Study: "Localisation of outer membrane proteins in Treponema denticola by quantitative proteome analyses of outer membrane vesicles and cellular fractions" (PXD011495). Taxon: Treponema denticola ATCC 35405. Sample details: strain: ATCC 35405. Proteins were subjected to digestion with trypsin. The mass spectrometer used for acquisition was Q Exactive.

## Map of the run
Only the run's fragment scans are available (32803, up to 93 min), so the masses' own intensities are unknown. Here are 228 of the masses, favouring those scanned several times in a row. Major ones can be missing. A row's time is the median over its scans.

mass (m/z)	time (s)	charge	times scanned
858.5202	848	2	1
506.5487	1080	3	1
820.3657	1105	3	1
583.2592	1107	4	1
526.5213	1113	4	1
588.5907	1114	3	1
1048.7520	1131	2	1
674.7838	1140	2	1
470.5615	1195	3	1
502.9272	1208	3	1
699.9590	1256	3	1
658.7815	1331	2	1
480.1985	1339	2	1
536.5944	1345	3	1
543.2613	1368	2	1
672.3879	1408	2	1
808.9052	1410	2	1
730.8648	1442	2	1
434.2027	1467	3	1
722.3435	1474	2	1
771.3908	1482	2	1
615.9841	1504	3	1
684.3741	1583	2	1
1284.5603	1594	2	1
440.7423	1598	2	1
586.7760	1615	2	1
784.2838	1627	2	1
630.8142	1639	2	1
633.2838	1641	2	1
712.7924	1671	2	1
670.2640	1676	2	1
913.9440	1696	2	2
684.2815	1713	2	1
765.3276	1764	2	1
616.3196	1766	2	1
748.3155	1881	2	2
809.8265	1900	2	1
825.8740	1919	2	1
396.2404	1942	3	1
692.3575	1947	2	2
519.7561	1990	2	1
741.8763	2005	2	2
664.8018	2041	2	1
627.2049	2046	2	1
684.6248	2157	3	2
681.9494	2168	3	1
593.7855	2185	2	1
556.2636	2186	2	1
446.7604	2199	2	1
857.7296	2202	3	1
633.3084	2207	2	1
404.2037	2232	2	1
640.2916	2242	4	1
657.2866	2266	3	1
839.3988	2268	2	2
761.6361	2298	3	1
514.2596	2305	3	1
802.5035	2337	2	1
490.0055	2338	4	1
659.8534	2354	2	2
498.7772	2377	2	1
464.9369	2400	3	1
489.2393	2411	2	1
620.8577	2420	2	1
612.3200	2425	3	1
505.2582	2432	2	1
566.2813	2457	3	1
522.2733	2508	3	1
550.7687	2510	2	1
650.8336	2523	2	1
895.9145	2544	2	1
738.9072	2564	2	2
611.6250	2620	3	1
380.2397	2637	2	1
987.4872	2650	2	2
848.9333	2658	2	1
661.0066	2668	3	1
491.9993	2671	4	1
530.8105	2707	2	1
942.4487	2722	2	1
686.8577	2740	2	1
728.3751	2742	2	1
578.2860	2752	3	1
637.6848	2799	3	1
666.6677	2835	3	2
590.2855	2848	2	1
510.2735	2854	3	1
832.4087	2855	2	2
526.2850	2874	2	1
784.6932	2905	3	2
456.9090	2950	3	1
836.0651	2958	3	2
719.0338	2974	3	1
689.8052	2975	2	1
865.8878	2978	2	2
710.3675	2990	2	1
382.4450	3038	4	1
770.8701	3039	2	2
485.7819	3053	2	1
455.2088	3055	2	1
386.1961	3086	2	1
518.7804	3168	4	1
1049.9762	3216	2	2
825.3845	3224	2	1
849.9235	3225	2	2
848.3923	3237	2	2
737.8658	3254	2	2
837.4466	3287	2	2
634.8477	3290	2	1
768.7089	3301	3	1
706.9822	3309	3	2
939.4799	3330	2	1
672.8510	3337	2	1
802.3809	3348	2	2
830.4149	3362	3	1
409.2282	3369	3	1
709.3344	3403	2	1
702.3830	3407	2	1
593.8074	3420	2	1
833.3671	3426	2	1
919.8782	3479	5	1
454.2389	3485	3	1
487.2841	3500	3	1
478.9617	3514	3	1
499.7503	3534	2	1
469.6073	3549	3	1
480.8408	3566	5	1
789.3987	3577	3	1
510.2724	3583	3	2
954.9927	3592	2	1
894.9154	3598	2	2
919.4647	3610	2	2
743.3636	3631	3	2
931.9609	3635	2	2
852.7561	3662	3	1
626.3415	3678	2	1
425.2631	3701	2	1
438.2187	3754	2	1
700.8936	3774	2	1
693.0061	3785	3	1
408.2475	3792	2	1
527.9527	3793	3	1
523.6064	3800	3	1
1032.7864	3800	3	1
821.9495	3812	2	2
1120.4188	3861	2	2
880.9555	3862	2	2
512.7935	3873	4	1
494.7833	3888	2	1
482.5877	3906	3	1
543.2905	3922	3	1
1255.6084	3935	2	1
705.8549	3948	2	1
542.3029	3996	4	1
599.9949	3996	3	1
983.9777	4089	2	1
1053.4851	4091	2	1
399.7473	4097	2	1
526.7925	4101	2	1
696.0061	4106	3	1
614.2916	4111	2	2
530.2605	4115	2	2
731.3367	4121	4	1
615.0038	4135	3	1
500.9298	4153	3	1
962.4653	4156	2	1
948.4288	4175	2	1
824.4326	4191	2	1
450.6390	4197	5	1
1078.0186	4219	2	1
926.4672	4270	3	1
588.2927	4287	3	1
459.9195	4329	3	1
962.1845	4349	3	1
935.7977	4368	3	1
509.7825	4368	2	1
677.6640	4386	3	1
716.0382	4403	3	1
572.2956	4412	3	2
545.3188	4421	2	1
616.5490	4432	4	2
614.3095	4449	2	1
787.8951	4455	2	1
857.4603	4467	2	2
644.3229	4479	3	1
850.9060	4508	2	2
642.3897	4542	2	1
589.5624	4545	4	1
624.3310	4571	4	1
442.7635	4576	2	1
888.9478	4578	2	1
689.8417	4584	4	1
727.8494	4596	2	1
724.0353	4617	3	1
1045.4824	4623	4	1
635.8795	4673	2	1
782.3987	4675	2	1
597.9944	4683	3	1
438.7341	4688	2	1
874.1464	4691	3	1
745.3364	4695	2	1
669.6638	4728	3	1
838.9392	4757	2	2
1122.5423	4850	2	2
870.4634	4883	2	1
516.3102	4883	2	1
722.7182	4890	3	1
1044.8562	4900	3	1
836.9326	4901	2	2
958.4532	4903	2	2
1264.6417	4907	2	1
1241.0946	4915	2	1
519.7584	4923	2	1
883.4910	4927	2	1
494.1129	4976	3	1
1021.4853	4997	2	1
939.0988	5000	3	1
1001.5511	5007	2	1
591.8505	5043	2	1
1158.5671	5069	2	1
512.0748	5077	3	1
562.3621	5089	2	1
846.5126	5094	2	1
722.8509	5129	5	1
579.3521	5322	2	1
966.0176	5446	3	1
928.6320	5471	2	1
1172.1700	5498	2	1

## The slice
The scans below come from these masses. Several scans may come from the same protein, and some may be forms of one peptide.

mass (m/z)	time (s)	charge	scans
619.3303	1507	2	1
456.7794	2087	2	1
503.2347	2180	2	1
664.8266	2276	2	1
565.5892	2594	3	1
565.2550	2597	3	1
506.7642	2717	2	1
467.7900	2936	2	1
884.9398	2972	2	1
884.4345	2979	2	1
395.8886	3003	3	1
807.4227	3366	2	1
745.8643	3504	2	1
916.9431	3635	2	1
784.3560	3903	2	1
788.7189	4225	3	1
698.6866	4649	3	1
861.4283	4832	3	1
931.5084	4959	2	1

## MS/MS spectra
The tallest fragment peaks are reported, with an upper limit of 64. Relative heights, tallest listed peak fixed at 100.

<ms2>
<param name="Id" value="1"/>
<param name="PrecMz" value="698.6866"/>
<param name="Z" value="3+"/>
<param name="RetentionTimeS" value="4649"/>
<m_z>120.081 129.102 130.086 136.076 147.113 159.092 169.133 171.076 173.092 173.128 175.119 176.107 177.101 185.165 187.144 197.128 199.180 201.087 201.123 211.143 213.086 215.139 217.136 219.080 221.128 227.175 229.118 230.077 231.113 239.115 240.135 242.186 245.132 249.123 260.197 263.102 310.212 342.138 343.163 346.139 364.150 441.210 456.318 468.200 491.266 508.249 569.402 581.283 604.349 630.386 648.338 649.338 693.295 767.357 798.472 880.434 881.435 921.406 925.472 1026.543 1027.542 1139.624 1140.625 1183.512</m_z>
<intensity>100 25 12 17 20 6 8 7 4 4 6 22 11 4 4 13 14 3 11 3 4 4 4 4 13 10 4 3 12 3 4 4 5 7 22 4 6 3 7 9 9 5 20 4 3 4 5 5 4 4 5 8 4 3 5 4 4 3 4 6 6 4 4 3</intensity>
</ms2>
Possible peptides:
#1 GFYTHSVEFDLNDLPVLK: 0.90
Peak identities: 147.11 y1 | 260.20 y2 | 456.32 y4 | 569.40 y5 | 798.47 y7 | 693.30 b6 | 921.41 b8 | 1183.51 b10 | 129.10 y1-H2O | 130.09 y1-NH3 | 242.19 y2-H2O | 177.10 a2 | 169.13 internal-PV-CO | 197.13 internal-PV | 201.12 internal-VE-CO | 211.14 internal-LP | 229.12 internal-VE | 230.08 internal-ND | 239.12 internal-TH | 263.10 internal-FD | 310.21 internal-LPV | 343.16 internal-DLN | 120.08 imm F | 136.08 imm Y

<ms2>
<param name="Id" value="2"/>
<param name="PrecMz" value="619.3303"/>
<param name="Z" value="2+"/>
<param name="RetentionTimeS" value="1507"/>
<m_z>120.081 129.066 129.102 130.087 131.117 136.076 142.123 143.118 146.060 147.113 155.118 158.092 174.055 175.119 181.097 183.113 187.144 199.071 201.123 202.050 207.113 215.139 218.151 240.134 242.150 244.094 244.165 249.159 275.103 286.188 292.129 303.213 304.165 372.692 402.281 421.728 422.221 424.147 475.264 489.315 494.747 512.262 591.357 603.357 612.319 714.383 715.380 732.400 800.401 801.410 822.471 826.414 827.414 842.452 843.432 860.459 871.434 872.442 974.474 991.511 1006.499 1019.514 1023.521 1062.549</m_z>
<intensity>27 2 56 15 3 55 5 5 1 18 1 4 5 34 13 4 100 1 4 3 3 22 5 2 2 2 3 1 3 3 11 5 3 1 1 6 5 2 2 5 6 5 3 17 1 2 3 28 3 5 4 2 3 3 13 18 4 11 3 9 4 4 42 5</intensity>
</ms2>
Possible peptides:
#1 TIYQENSVKR: 0.99
Peak identities: 175.12 y1 | 303.21 y2 | 402.28 y3 | 489.32 y4 | 603.36 y5 | 732.40 y6 | 860.46 y7 | 1023.52 y8 | 512.26 y8++ | 215.14 b2 | 158.09 y1-NH3 | 286.19 y2-NH3 | 714.38 y6-H2O | 715.38 y6-NH3 | 842.45 y7-H2O | 843.43 y7-NH3 | 421.73 y7-H2O++ | 422.22 y7-NH3++ | 1006.50 y8-NH3 | 187.14 a2 | 244.09 internal-EN | 292.13 internal-YQ | 136.08 imm Y

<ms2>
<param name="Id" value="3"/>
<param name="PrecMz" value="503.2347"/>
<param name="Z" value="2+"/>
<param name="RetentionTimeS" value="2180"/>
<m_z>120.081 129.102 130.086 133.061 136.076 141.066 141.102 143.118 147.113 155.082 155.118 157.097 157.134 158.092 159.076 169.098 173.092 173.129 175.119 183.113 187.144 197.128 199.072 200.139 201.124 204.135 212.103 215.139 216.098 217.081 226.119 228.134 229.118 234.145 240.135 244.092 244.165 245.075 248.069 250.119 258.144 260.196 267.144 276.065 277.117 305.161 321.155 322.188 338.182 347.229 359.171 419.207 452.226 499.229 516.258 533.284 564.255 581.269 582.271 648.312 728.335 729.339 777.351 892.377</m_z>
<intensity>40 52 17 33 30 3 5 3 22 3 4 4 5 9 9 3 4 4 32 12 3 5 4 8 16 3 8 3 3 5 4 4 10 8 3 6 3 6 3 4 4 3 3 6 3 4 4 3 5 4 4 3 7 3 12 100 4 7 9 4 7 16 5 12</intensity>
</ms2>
Possible peptides:
#1 IDEDPNFR: 0.99
Peak identities: 175.12 y1 | 322.19 y2 | 533.28 y4 | 267.14 y4++ | 648.31 y5 | 777.35 y6 | 892.38 y7 | 229.12 b2 | 158.09 y1-NH3 | 305.16 y2-NH3 | 419.21 y3-NH3 | 516.26 y4-NH3 | 201.12 a2 | 359.17 internal-PNF | 120.08 imm F

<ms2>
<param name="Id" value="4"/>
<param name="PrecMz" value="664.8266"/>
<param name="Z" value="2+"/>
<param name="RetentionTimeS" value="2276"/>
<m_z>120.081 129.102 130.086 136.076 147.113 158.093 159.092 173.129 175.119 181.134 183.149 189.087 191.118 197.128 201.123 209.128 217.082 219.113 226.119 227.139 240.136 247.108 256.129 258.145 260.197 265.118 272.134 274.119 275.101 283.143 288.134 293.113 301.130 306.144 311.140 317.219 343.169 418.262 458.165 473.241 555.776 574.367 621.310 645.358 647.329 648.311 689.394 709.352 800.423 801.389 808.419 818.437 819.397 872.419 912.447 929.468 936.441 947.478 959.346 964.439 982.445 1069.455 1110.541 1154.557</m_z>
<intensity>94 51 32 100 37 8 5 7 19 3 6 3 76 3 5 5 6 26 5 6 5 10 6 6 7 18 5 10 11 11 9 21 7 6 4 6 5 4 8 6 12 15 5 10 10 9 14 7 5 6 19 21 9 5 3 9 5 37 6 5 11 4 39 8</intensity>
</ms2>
Possible peptides:
#1 AFYEEDRTGLK: 0.99
Peak identities: 147.11 y1 | 260.20 y2 | 317.22 y3 | 418.26 y4 | 574.37 y5 | 689.39 y6 | 818.44 y7 | 947.48 y8 | 1110.54 y9 | 555.78 y9++ | 219.11 b2 | 1069.46 b9 | 129.10 y1-H2O | 130.09 y1-NH3 | 800.42 y7-H2O | 929.47 y8-H2O | 191.12 a2 | 265.12 internal-YE-CO | 272.13 internal-DR | 275.10 internal-YE-H2O | 283.14 internal-FY-CO | 293.11 internal-YE | 311.14 internal-FY | 120.08 imm F | 136.08 imm Y

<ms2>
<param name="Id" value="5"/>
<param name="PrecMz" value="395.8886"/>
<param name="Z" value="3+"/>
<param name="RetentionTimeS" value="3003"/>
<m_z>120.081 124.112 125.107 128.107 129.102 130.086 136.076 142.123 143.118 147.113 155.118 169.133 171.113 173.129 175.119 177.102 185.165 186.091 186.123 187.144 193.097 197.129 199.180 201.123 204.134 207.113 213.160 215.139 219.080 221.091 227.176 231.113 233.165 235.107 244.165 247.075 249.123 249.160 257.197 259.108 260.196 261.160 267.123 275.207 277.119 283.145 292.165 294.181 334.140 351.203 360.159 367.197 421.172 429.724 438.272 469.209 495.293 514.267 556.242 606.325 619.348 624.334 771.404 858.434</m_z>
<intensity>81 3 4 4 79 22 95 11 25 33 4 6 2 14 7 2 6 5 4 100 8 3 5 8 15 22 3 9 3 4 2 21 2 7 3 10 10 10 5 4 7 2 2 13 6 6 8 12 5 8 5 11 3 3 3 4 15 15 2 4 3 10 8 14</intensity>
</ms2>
Possible peptides:
#1 TILSFEGYKK: 0.99
Peak identities: 147.11 y1 | 275.21 y2 | 438.27 y3 | 495.29 y4 | 624.33 y5 | 771.40 y6 | 858.43 y7 | 429.72 y7++ | 215.14 b2 | 129.10 y1-H2O | 130.09 y1-NH3 | 257.20 y2-H2O | 606.33 y5-H2O | 197.13 b2-H2O | 187.14 a2 | 173.13 internal-LS-CO | 193.10 internal-GY-CO | 199.18 internal-IL-CO | 201.12 internal-LS | 207.11 internal-SF-CO | 221.09 internal-GY | 227.18 internal-IL | 235.11 internal-SF | 249.12 internal-FE-CO | 259.11 internal-FE-H2O | 277.12 internal-FE | 292.17 internal-YK | 334.14 internal-FEG | 421.17 internal-SFEG | 120.08 imm F | 136.08 imm Y

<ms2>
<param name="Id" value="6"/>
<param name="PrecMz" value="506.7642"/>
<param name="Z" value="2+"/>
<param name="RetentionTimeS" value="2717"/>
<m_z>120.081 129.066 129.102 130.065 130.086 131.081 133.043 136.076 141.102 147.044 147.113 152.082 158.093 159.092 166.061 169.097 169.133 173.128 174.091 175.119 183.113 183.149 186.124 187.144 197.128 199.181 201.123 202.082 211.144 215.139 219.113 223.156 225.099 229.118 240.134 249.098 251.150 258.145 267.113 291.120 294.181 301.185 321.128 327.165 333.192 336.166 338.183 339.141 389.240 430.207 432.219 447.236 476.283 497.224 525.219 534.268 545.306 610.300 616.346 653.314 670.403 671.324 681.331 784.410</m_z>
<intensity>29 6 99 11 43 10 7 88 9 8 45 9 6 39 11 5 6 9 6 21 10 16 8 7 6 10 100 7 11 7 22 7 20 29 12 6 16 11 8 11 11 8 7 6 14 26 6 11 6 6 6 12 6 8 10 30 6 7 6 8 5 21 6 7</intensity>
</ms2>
Possible peptides:
#1 DLIHSNWK: 0.99
Peak identities: 147.11 y1 | 333.19 y2 | 447.24 y3 | 534.27 y4 | 671.32 y5 | 336.17 y5++ | 784.41 y6 | 229.12 b2 | 240.13 b4++ | 129.10 y1-H2O | 130.09 y1-NH3 | 430.21 y3-NH3 | 653.31 y5-H2O | 327.17 y5-H2O++ | 201.12 a2 | 321.13 internal-HSN-H2O | 338.18 internal-IHS | 339.14 internal-HSN | 525.22 internal-HSNW | 159.09 imm W

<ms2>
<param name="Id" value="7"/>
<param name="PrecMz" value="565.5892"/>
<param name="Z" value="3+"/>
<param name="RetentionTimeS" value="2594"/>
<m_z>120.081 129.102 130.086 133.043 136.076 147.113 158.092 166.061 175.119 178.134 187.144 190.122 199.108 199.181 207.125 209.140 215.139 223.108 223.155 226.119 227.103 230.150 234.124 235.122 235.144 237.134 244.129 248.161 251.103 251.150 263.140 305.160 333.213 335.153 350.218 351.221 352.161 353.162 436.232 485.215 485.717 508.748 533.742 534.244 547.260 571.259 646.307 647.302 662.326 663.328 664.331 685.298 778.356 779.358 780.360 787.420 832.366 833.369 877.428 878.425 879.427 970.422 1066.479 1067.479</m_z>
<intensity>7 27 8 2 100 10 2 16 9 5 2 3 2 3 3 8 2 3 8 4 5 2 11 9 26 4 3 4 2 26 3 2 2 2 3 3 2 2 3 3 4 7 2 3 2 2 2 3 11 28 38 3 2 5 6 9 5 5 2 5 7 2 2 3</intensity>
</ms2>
Possible peptides:
#1 YVYSNPHFNC[Carbamidomethyl]YTK as its M+2 isotope: 0.98
Peak identities: 147.11 y1 | 248.16 y2 | 571.26 y4 | 685.30 y5 | 832.37 y6 | 485.22 y7++ | 1066.48 y8 | 533.74 y8++ | 263.14 b2 | 129.10 y1-H2O | 130.09 y1-NH3 | 230.15 y2-H2O | 235.14 a2 | 120.08 imm F | 133.04 imm C(cam) | 136.08 imm Y | 485.72 y7++ iso1 | 534.24 y8++ iso1 | 833.37 y6 iso1 | 1067.48 y8 iso1

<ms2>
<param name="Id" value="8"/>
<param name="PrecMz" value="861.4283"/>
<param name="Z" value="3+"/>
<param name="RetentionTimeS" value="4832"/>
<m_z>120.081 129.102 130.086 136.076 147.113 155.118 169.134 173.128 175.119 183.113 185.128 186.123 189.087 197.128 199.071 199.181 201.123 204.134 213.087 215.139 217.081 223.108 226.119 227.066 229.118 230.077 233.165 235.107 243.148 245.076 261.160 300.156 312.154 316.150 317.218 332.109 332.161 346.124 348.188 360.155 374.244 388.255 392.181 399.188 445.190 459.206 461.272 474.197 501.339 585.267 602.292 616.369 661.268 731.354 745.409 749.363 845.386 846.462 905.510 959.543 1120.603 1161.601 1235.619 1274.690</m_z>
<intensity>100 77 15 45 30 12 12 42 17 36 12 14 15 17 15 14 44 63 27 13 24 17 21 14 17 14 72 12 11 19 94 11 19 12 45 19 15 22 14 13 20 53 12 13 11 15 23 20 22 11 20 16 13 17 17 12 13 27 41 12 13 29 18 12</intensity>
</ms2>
Possible peptides:
#1 LSEDNPDFNKFISDLTEDIALGK as its M+1 isotope: 0.98
Peak identities: 147.11 y1 | 204.13 y2 | 317.22 y3 | 388.26 y4 | 501.34 y5 | 616.37 y6 | 745.41 y7 | 846.46 y8 | 959.54 y9 | 1161.60 y11 | 1274.69 y12 | 201.12 b2 | 445.19 b4 | 129.10 y1-H2O | 130.09 y1-NH3 | 186.12 y2-H2O | 183.11 b2-H2O | 312.15 b3-H2O | 173.13 a2 | 300.16 internal-DIA | 316.15 internal-ISD | 332.11 internal-SED | 346.12 internal-TED | 360.16 internal-PDF | 459.21 internal-DLTE | 474.20 internal-NPDF | 602.29 internal-PDFNK | 749.36 internal-PDFNKF | 120.08 imm F

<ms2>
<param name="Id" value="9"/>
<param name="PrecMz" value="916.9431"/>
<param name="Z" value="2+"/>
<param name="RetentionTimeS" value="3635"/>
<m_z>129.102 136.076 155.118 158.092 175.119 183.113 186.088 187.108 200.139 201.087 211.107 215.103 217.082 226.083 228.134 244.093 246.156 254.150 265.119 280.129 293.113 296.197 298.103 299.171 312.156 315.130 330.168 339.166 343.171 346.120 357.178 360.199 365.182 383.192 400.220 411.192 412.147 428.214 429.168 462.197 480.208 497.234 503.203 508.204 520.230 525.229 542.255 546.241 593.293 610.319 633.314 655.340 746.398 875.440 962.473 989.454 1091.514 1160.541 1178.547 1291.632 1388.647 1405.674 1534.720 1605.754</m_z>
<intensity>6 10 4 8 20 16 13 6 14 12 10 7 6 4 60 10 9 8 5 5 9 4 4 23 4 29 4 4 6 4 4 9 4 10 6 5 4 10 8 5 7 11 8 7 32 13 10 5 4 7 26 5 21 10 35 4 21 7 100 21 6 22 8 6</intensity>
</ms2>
Possible peptides:
#1 LNAENISESEIIC[Carbamidomethyl]NAR: 0.99
Peak identities: 175.12 y1 | 246.16 y2 | 360.20 y3 | 520.23 y4 | 633.31 y5 | 746.40 y6 | 875.44 y7 | 962.47 y8 | 1091.51 y9 | 1178.55 y10 | 1291.63 y11 | 1405.67 y12 | 1534.72 y13 | 1605.75 y14 | 228.13 b2 | 299.17 b3 | 428.21 b4 | 542.26 b5 | 655.34 b6 | 158.09 y1-NH3 | 343.17 y3-NH3 | 503.20 y4-NH3 | 1160.54 y10-H2O | 1388.65 y12-NH3 | 211.11 b2-NH3 | 411.19 b4-NH3 | 525.23 b5-NH3 | 200.14 a2 | 400.22 a4 | 186.09 internal-NA | 201.09 internal-AE | 217.08 internal-SE | 226.08 internal-EN-H2O | 244.09 internal-EN | 312.16 internal-ISE-H2O | 315.13 internal-NAE | 330.17 internal-ISE | 339.17 internal-ENI-H2O | 346.12 internal-C[Carbamidomethyl]NA | 357.18 internal-ENI

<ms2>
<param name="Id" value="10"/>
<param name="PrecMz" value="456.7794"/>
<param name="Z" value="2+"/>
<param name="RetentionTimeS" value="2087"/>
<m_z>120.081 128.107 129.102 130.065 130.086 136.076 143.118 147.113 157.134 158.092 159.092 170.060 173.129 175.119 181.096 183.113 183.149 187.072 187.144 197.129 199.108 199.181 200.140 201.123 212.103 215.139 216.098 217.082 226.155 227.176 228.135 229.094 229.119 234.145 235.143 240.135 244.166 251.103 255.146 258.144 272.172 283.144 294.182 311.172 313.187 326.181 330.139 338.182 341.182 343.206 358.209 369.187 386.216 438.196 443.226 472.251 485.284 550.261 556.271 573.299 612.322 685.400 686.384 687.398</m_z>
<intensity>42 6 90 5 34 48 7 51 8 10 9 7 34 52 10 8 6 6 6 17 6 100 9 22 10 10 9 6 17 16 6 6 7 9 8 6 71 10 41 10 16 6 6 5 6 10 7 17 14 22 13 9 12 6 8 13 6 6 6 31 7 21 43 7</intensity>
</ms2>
Possible peptides:
#1 LIITNNPK: 0.99
Peak identities: 147.11 y1 | 244.17 y2 | 358.21 y3 | 472.25 y4 | 573.30 y5 | 686.38 y6 | 227.18 b2 | 129.10 y1-H2O | 130.09 y1-NH3 | 226.16 y2-H2O | 341.18 y3-NH3 | 556.27 y5-NH3 | 199.18 a2 | 330.14 internal-TNN | 443.23 internal-ITNN

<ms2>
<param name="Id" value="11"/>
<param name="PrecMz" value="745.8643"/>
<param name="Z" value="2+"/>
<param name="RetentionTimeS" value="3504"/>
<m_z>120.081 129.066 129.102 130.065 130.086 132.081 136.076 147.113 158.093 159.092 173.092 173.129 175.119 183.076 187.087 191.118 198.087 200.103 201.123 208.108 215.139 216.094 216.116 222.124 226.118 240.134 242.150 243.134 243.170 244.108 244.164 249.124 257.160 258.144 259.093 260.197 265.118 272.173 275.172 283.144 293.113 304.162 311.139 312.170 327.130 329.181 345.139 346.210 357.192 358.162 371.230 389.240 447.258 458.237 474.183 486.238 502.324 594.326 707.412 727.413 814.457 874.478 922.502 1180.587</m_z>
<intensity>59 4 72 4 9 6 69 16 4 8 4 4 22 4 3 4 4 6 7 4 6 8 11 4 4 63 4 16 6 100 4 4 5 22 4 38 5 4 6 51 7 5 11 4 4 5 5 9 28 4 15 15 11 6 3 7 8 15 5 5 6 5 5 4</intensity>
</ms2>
Possible peptides:
#1 FYEESQIFTAQK: 0.99
Peak identities: 147.11 y1 | 275.17 y2 | 346.21 y3 | 447.26 y4 | 594.33 y5 | 707.41 y6 | 922.50 y8 | 1180.59 y10 | 311.14 b2 | 129.10 y1-H2O | 130.09 y1-NH3 | 257.16 y2-H2O | 258.14 y2-NH3 | 329.18 y3-NH3 | 283.14 a2 | 327.13 internal-ESQ-H2O | 345.14 internal-ESQ | 474.18 internal-EESQ | 120.08 imm F | 136.08 imm Y

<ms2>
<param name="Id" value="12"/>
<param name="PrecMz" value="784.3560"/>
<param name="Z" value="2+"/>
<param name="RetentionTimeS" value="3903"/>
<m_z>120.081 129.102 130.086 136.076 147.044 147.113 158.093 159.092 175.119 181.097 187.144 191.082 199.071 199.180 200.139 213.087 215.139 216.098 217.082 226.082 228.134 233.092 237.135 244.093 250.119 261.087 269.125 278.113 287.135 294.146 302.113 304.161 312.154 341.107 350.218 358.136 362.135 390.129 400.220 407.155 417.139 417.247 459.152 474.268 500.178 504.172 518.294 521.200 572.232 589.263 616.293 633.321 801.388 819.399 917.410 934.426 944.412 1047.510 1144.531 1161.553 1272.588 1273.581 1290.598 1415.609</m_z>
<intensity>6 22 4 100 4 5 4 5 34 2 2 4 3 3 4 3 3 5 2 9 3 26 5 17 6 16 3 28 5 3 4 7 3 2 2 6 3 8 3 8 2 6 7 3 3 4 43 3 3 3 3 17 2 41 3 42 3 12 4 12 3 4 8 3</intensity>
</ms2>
Possible peptides:
#1 YNENIDWDTLER: 0.99
Peak identities: 175.12 y1 | 304.16 y2 | 417.25 y3 | 518.29 y4 | 633.32 y5 | 819.40 y6 | 934.43 y7 | 1047.51 y8 | 1161.55 y9 | 1290.60 y10 | 278.11 b2 | 407.16 b3 | 521.20 b4 | 158.09 y1-NH3 | 287.14 y2-NH3 | 400.22 y3-NH3 | 616.29 y5-NH3 | 801.39 y6-H2O | 1144.53 y9-NH3 | 1272.59 y10-H2O | 1273.58 y10-NH3 | 261.09 b2-NH3 | 390.13 b3-NH3 | 504.17 b4-NH3 | 250.12 a2 | 187.14 internal-TL-CO | 199.07 internal-DT-H2O | 200.14 internal-NI-CO | 215.14 internal-TL | 216.10 internal-NE-CO | 217.08 internal-DT | 226.08 internal-NE-H2O | 228.13 internal-NI | 244.09 internal-NE | 302.11 internal-DW | 358.14 internal-NEN | 417.14 internal-DWD | 136.08 imm Y | 159.09 imm W

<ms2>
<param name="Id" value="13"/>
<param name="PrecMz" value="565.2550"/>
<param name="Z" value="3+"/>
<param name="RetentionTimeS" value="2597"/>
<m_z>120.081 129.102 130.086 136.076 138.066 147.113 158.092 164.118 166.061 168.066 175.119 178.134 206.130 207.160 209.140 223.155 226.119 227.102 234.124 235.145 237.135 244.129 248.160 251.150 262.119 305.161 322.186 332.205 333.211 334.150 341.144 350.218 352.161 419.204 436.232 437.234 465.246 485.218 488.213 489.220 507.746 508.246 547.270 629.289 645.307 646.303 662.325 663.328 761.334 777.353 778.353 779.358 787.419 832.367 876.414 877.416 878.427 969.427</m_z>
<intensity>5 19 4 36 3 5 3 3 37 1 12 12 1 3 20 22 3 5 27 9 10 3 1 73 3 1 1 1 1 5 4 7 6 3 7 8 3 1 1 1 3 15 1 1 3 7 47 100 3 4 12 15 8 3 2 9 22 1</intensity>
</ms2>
Possible peptides:
#1 YVYSNPHFNC[Carbamidomethyl]YTK as its M+1 isotope: 0.60
Peak identities: 147.11 y1 | 248.16 y2 | 832.37 y6 | 969.43 y7 | 485.22 y7++ | 129.10 y1-H2O | 130.09 y1-NH3 | 334.15 y5-H2O++ | 235.15 a2 | 120.08 imm F | 136.08 imm Y

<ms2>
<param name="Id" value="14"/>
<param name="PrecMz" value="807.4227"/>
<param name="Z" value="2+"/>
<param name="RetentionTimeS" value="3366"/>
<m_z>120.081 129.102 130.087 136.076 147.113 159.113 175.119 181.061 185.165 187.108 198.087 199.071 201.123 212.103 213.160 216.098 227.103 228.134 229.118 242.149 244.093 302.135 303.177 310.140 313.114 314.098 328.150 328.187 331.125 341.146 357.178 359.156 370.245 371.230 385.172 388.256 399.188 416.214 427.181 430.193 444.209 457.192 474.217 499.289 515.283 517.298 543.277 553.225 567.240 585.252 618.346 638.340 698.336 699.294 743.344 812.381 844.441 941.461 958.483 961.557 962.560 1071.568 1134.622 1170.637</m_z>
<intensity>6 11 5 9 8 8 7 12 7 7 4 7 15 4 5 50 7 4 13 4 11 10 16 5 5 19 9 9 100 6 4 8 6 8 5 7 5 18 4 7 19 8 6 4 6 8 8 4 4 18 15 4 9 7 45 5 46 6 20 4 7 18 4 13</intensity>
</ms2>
Possible peptides:
#1 SQDIVINPETEQIK: 0.99
Peak identities: 147.11 y1 | 388.26 y3 | 517.30 y4 | 618.35 y5 | 844.44 y7 | 958.48 y8 | 1071.57 y9 | 1170.64 y10 | 216.10 b2 | 331.13 b3 | 444.21 b4 | 543.28 b5 | 129.10 y1-H2O | 130.09 y1-NH3 | 370.25 y3-H2O | 371.23 y3-NH3 | 499.29 y4-H2O | 941.46 y8-NH3 | 198.09 b2-H2O | 199.07 b2-NH3 | 313.11 b3-H2O | 314.10 b3-NH3 | 427.18 b4-NH3 | 416.21 a4 | 515.28 a5 | 185.17 internal-IV-CO | 201.12 internal-DI-CO | 212.10 internal-NP | 213.16 internal-IV | 227.10 internal-PE | 228.13 internal-IN | 229.12 internal-DI | 242.15 internal-QI | 244.09 internal-QD | 310.14 internal-PET-H2O | 328.15 internal-PET | 328.19 internal-DIV | 341.15 internal-NPE | 357.18 internal-QDI | 359.16 internal-TEQ | 457.19 internal-PETE | 585.25 internal-PETEQ | 698.34 internal-PETEQI

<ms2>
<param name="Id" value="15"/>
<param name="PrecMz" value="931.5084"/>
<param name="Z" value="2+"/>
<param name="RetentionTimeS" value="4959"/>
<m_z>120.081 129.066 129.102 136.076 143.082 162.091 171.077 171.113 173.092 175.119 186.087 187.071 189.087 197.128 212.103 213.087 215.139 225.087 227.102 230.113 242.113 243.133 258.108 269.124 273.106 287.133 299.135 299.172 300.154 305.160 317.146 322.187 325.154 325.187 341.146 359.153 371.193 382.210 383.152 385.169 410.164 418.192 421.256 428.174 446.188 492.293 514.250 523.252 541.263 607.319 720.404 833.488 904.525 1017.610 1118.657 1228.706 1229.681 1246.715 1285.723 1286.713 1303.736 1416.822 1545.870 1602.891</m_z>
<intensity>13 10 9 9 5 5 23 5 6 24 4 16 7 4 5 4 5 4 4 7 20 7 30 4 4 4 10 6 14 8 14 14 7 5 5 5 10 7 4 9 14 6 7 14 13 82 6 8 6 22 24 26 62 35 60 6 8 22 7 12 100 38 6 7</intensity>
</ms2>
Possible peptides:
#1 STAGELGQTIALLDAVFR: 0.99
Peak identities: 175.12 y1 | 322.19 y2 | 421.26 y3 | 492.29 y4 | 607.32 y5 | 720.40 y6 | 833.49 y7 | 904.53 y8 | 1017.61 y9 | 1118.66 y10 | 1246.72 y11 | 1303.74 y12 | 1416.82 y13 | 1545.87 y14 | 1602.89 y15 | 189.09 b2 | 317.15 b4 | 446.19 b5 | 305.16 y2-NH3 | 1228.71 y11-H2O | 1229.68 y11-NH3 | 1285.72 y12-H2O | 1286.71 y12-NH3 | 171.08 b2-H2O | 242.11 b3-H2O | 299.14 b4-H2O | 428.17 b5-H2O | 541.26 b6-H2O | 418.19 a5 | 129.07 internal-AG | 171.11 internal-LG | 173.09 internal-TA | 186.09 internal-GQ | 187.07 internal-GE | 197.13 internal-TI-H2O | 212.10 internal-QT-H2O | 215.14 internal-TI | 230.11 internal-QT | 243.13 internal-EL | 258.11 internal-AGE | 269.12 internal-GQT-H2O | 287.13 internal-GQT | 299.17 internal-LGQ | 300.15 internal-GEL | 359.15 internal-TAGE | 371.19 internal-AGEL | 120.08 imm F

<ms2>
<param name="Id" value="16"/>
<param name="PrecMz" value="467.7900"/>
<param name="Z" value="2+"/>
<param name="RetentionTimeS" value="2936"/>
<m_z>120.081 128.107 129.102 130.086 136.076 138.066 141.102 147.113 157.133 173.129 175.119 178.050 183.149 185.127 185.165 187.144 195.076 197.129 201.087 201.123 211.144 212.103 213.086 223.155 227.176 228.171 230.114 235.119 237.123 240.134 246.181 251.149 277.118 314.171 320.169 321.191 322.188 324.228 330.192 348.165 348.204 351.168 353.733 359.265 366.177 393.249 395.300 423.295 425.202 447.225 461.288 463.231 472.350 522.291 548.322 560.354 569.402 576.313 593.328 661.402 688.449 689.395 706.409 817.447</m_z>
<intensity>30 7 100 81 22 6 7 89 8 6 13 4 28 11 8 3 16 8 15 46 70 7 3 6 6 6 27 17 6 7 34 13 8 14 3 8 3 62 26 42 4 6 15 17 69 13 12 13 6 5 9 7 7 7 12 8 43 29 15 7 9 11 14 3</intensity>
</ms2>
Possible peptides:
#1 DLHPLLVK: 0.99
Peak identities: 147.11 y1 | 246.18 y2 | 359.27 y3 | 472.35 y4 | 569.40 y5 | 353.73 y6++ | 366.18 b3 | 463.23 b4 | 576.31 b5 | 689.40 b6 | 129.10 y1-H2O | 130.09 y1-NH3 | 228.17 y2-H2O | 348.17 b3-H2O | 201.12 a2 | 548.32 a5 | 661.40 a6 | 183.15 internal-PL-CO | 211.14 internal-PL | 223.16 internal-LH-CO | 227.18 internal-LL | 235.12 internal-HP | 251.15 internal-LH | 324.23 internal-PLL | 348.20 internal-LHP | 423.30 internal-PLLV | 461.29 internal-LHPL

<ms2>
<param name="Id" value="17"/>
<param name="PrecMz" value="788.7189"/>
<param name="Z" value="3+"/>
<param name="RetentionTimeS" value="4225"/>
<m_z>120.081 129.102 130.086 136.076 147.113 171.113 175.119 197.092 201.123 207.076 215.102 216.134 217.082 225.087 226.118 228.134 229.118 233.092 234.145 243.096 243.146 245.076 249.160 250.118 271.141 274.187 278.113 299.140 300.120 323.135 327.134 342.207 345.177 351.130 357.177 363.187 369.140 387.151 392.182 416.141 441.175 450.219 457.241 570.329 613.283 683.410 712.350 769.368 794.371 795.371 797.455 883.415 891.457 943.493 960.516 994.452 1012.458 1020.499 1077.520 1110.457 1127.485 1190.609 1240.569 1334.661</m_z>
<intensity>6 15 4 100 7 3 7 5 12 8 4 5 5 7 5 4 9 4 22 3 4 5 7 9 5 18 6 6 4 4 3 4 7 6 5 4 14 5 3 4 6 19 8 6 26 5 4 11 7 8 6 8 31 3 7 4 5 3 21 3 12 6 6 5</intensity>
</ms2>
Possible peptides: unknown

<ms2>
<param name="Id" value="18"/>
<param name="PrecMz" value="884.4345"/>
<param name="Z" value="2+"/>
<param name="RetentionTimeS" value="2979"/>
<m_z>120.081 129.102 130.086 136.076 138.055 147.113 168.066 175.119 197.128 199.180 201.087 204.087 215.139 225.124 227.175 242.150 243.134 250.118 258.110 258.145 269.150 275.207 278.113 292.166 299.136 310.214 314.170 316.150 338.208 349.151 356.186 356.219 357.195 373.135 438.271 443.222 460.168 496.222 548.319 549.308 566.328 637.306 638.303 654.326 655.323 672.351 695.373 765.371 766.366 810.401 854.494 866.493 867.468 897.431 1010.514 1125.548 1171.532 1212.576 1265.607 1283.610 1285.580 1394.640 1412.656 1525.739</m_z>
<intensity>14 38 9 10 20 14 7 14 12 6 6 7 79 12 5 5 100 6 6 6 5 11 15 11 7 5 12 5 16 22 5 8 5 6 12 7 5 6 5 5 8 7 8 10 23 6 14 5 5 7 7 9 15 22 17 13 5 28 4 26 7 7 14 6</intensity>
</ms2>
Possible peptides:
#1 ELLEASDLSDEQYKK: 0.99
Peak identities: 147.11 y1 | 275.21 y2 | 438.27 y3 | 566.33 y4 | 695.37 y5 | 810.40 y6 | 897.43 y7 | 1010.51 y8 | 1125.55 y9 | 1212.58 y10 | 1283.61 y11 | 1412.66 y12 | 1525.74 y13 | 243.13 b2 | 356.22 b3 | 129.10 y1-H2O | 130.09 y1-NH3 | 548.32 y4-H2O | 549.31 y4-NH3 | 1265.61 y11-H2O | 1394.64 y12-H2O | 225.12 b2-H2O | 338.21 b3-H2O | 215.14 a2 | 199.18 internal-LL-CO | 201.09 internal-EA | 227.18 internal-LL | 258.11 internal-EQ | 292.17 internal-YK | 314.17 internal-LEA | 316.15 internal-SDL | 373.14 internal-DEQ | 460.17 internal-SDEQ | 136.08 imm Y

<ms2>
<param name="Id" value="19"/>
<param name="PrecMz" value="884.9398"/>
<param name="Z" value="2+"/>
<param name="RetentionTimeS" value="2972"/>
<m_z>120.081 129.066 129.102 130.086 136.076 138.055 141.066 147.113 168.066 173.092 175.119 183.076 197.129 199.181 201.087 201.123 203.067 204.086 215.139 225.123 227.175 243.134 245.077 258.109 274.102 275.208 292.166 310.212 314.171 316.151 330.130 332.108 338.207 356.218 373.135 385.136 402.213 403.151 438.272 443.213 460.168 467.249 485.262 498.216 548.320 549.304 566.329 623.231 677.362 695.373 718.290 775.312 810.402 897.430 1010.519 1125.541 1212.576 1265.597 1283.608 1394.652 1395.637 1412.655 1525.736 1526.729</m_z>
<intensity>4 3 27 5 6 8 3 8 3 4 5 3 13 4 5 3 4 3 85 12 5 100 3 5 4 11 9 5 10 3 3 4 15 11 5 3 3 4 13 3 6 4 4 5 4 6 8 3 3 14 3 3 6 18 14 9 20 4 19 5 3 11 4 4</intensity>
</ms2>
Possible peptides:
#1 ELLEASDLSDEQYKK as its M+1 isotope: 0.99
Peak identities: 147.11 y1 | 275.21 y2 | 438.27 y3 | 566.33 y4 | 695.37 y5 | 810.40 y6 | 897.43 y7 | 1010.52 y8 | 1125.54 y9 | 1212.58 y10 | 1283.61 y11 | 1412.66 y12 | 1525.74 y13 | 243.13 b2 | 356.22 b3 | 485.26 b4 | 129.10 y1-H2O | 130.09 y1-NH3 | 548.32 y4-H2O | 549.30 y4-NH3 | 677.36 y5-H2O | 1265.60 y11-H2O | 1394.65 y12-H2O | 1395.64 y12-NH3 | 225.12 b2-H2O | 338.21 b3-H2O | 467.25 b4-H2O | 215.14 a2 | 173.09 internal-EA-CO | 183.08 internal-EA-H2O | 199.18 internal-LL-CO | 201.09 internal-EA | 201.12 internal-LS | 203.07 internal-SD | 227.18 internal-LL | 245.08 internal-DE | 258.11 internal-EQ | 274.10 internal-ASD | 292.17 internal-YK | 314.17 internal-LEA | 316.15 internal-SDL | 332.11 internal-SDE | 373.14 internal-DEQ | 460.17 internal-SDEQ | 136.08 imm Y | 1526.73 y13 iso1

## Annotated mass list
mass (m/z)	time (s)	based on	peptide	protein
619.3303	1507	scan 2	TIYQENSVKR	HTH HARE-type domain-containing protein (Q73M86)
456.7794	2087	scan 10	LIITNNPK	GrdX protein (Q73N97)
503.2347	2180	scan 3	IDEDPNFR	HTH HARE-type domain-containing protein (Q73M86)
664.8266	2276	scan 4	AFYEEDRTGLK	GrdX protein (Q73N97)
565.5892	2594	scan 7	YVYSNPHFNC[Carbamidomethyl]YTK as its M+2 isotope	HTH HARE-type domain-containing protein (Q73M86)
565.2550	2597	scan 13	YVYSNPHFNC[Carbamidomethyl]YTK as its M+1 isotope (uncertain)	HTH HARE-type domain-containing protein (Q73M86), if the peptide is right
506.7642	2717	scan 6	DLIHSNWK	GrdX protein (Q73N97)
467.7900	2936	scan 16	DLHPLLVK	HTH HARE-type domain-containing protein (Q73M86)
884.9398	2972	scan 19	ELLEASDLSDEQYKK as its M+1 isotope	ATPase family protein (Q73R62)
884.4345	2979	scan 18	ELLEASDLSDEQYKK	ATPase family protein (Q73R62)
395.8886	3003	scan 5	TILSFEGYKK	ATPase family protein (Q73R62)
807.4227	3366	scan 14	SQDIVINPETEQIK	ATPase family protein (Q73R62)
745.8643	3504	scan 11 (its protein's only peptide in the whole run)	FYEESQIFTAQK	Uracil-DNA glycosylase-like domain-containing protein (Q73Q24) (rests on one peptide)
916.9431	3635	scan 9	LNAENISESEIIC[Carbamidomethyl]NAR	HTH HARE-type domain-containing protein (Q73M86)
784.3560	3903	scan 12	YNENIDWDTLER	HTH HARE-type domain-containing protein (Q73M86)
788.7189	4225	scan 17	no label	-
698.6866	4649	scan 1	GFYTHSVEFDLNDLPVLK	ATPase family protein (Q73R62)
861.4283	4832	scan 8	LSEDNPDFNKFISDLTEDIALGK as its M+1 isotope	HTH HARE-type domain-containing protein (Q73M86)
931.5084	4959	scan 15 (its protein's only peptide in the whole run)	STAGELGQTIALLDAVFR	Uncharacterized protein (Q73NY3) (rests on one peptide)

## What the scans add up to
- Scans 1, 5, 14, 18 and 19: 4 peptides of ATPase family protein (TDE_0229, Q73R62). These scans cover residues 131-140, 192-209, 363-377 and 571-584 of its 626 residues.
- Scans 2, 3, 7, 8, 9, 12 and 16: 7 peptides of HTH HARE-type domain-containing protein (TDE_1623, Q73M86). These scans cover residues 114-144, 222-229 and 246-296 of its 320 residues. Scan 13 may belong here too.
- Scans 4, 6 and 10: 3 peptides of GrdX protein (TDE_1258, Q73N97). These scans cover residues 11-18, 21-31 and 51-58 of its 131 residues.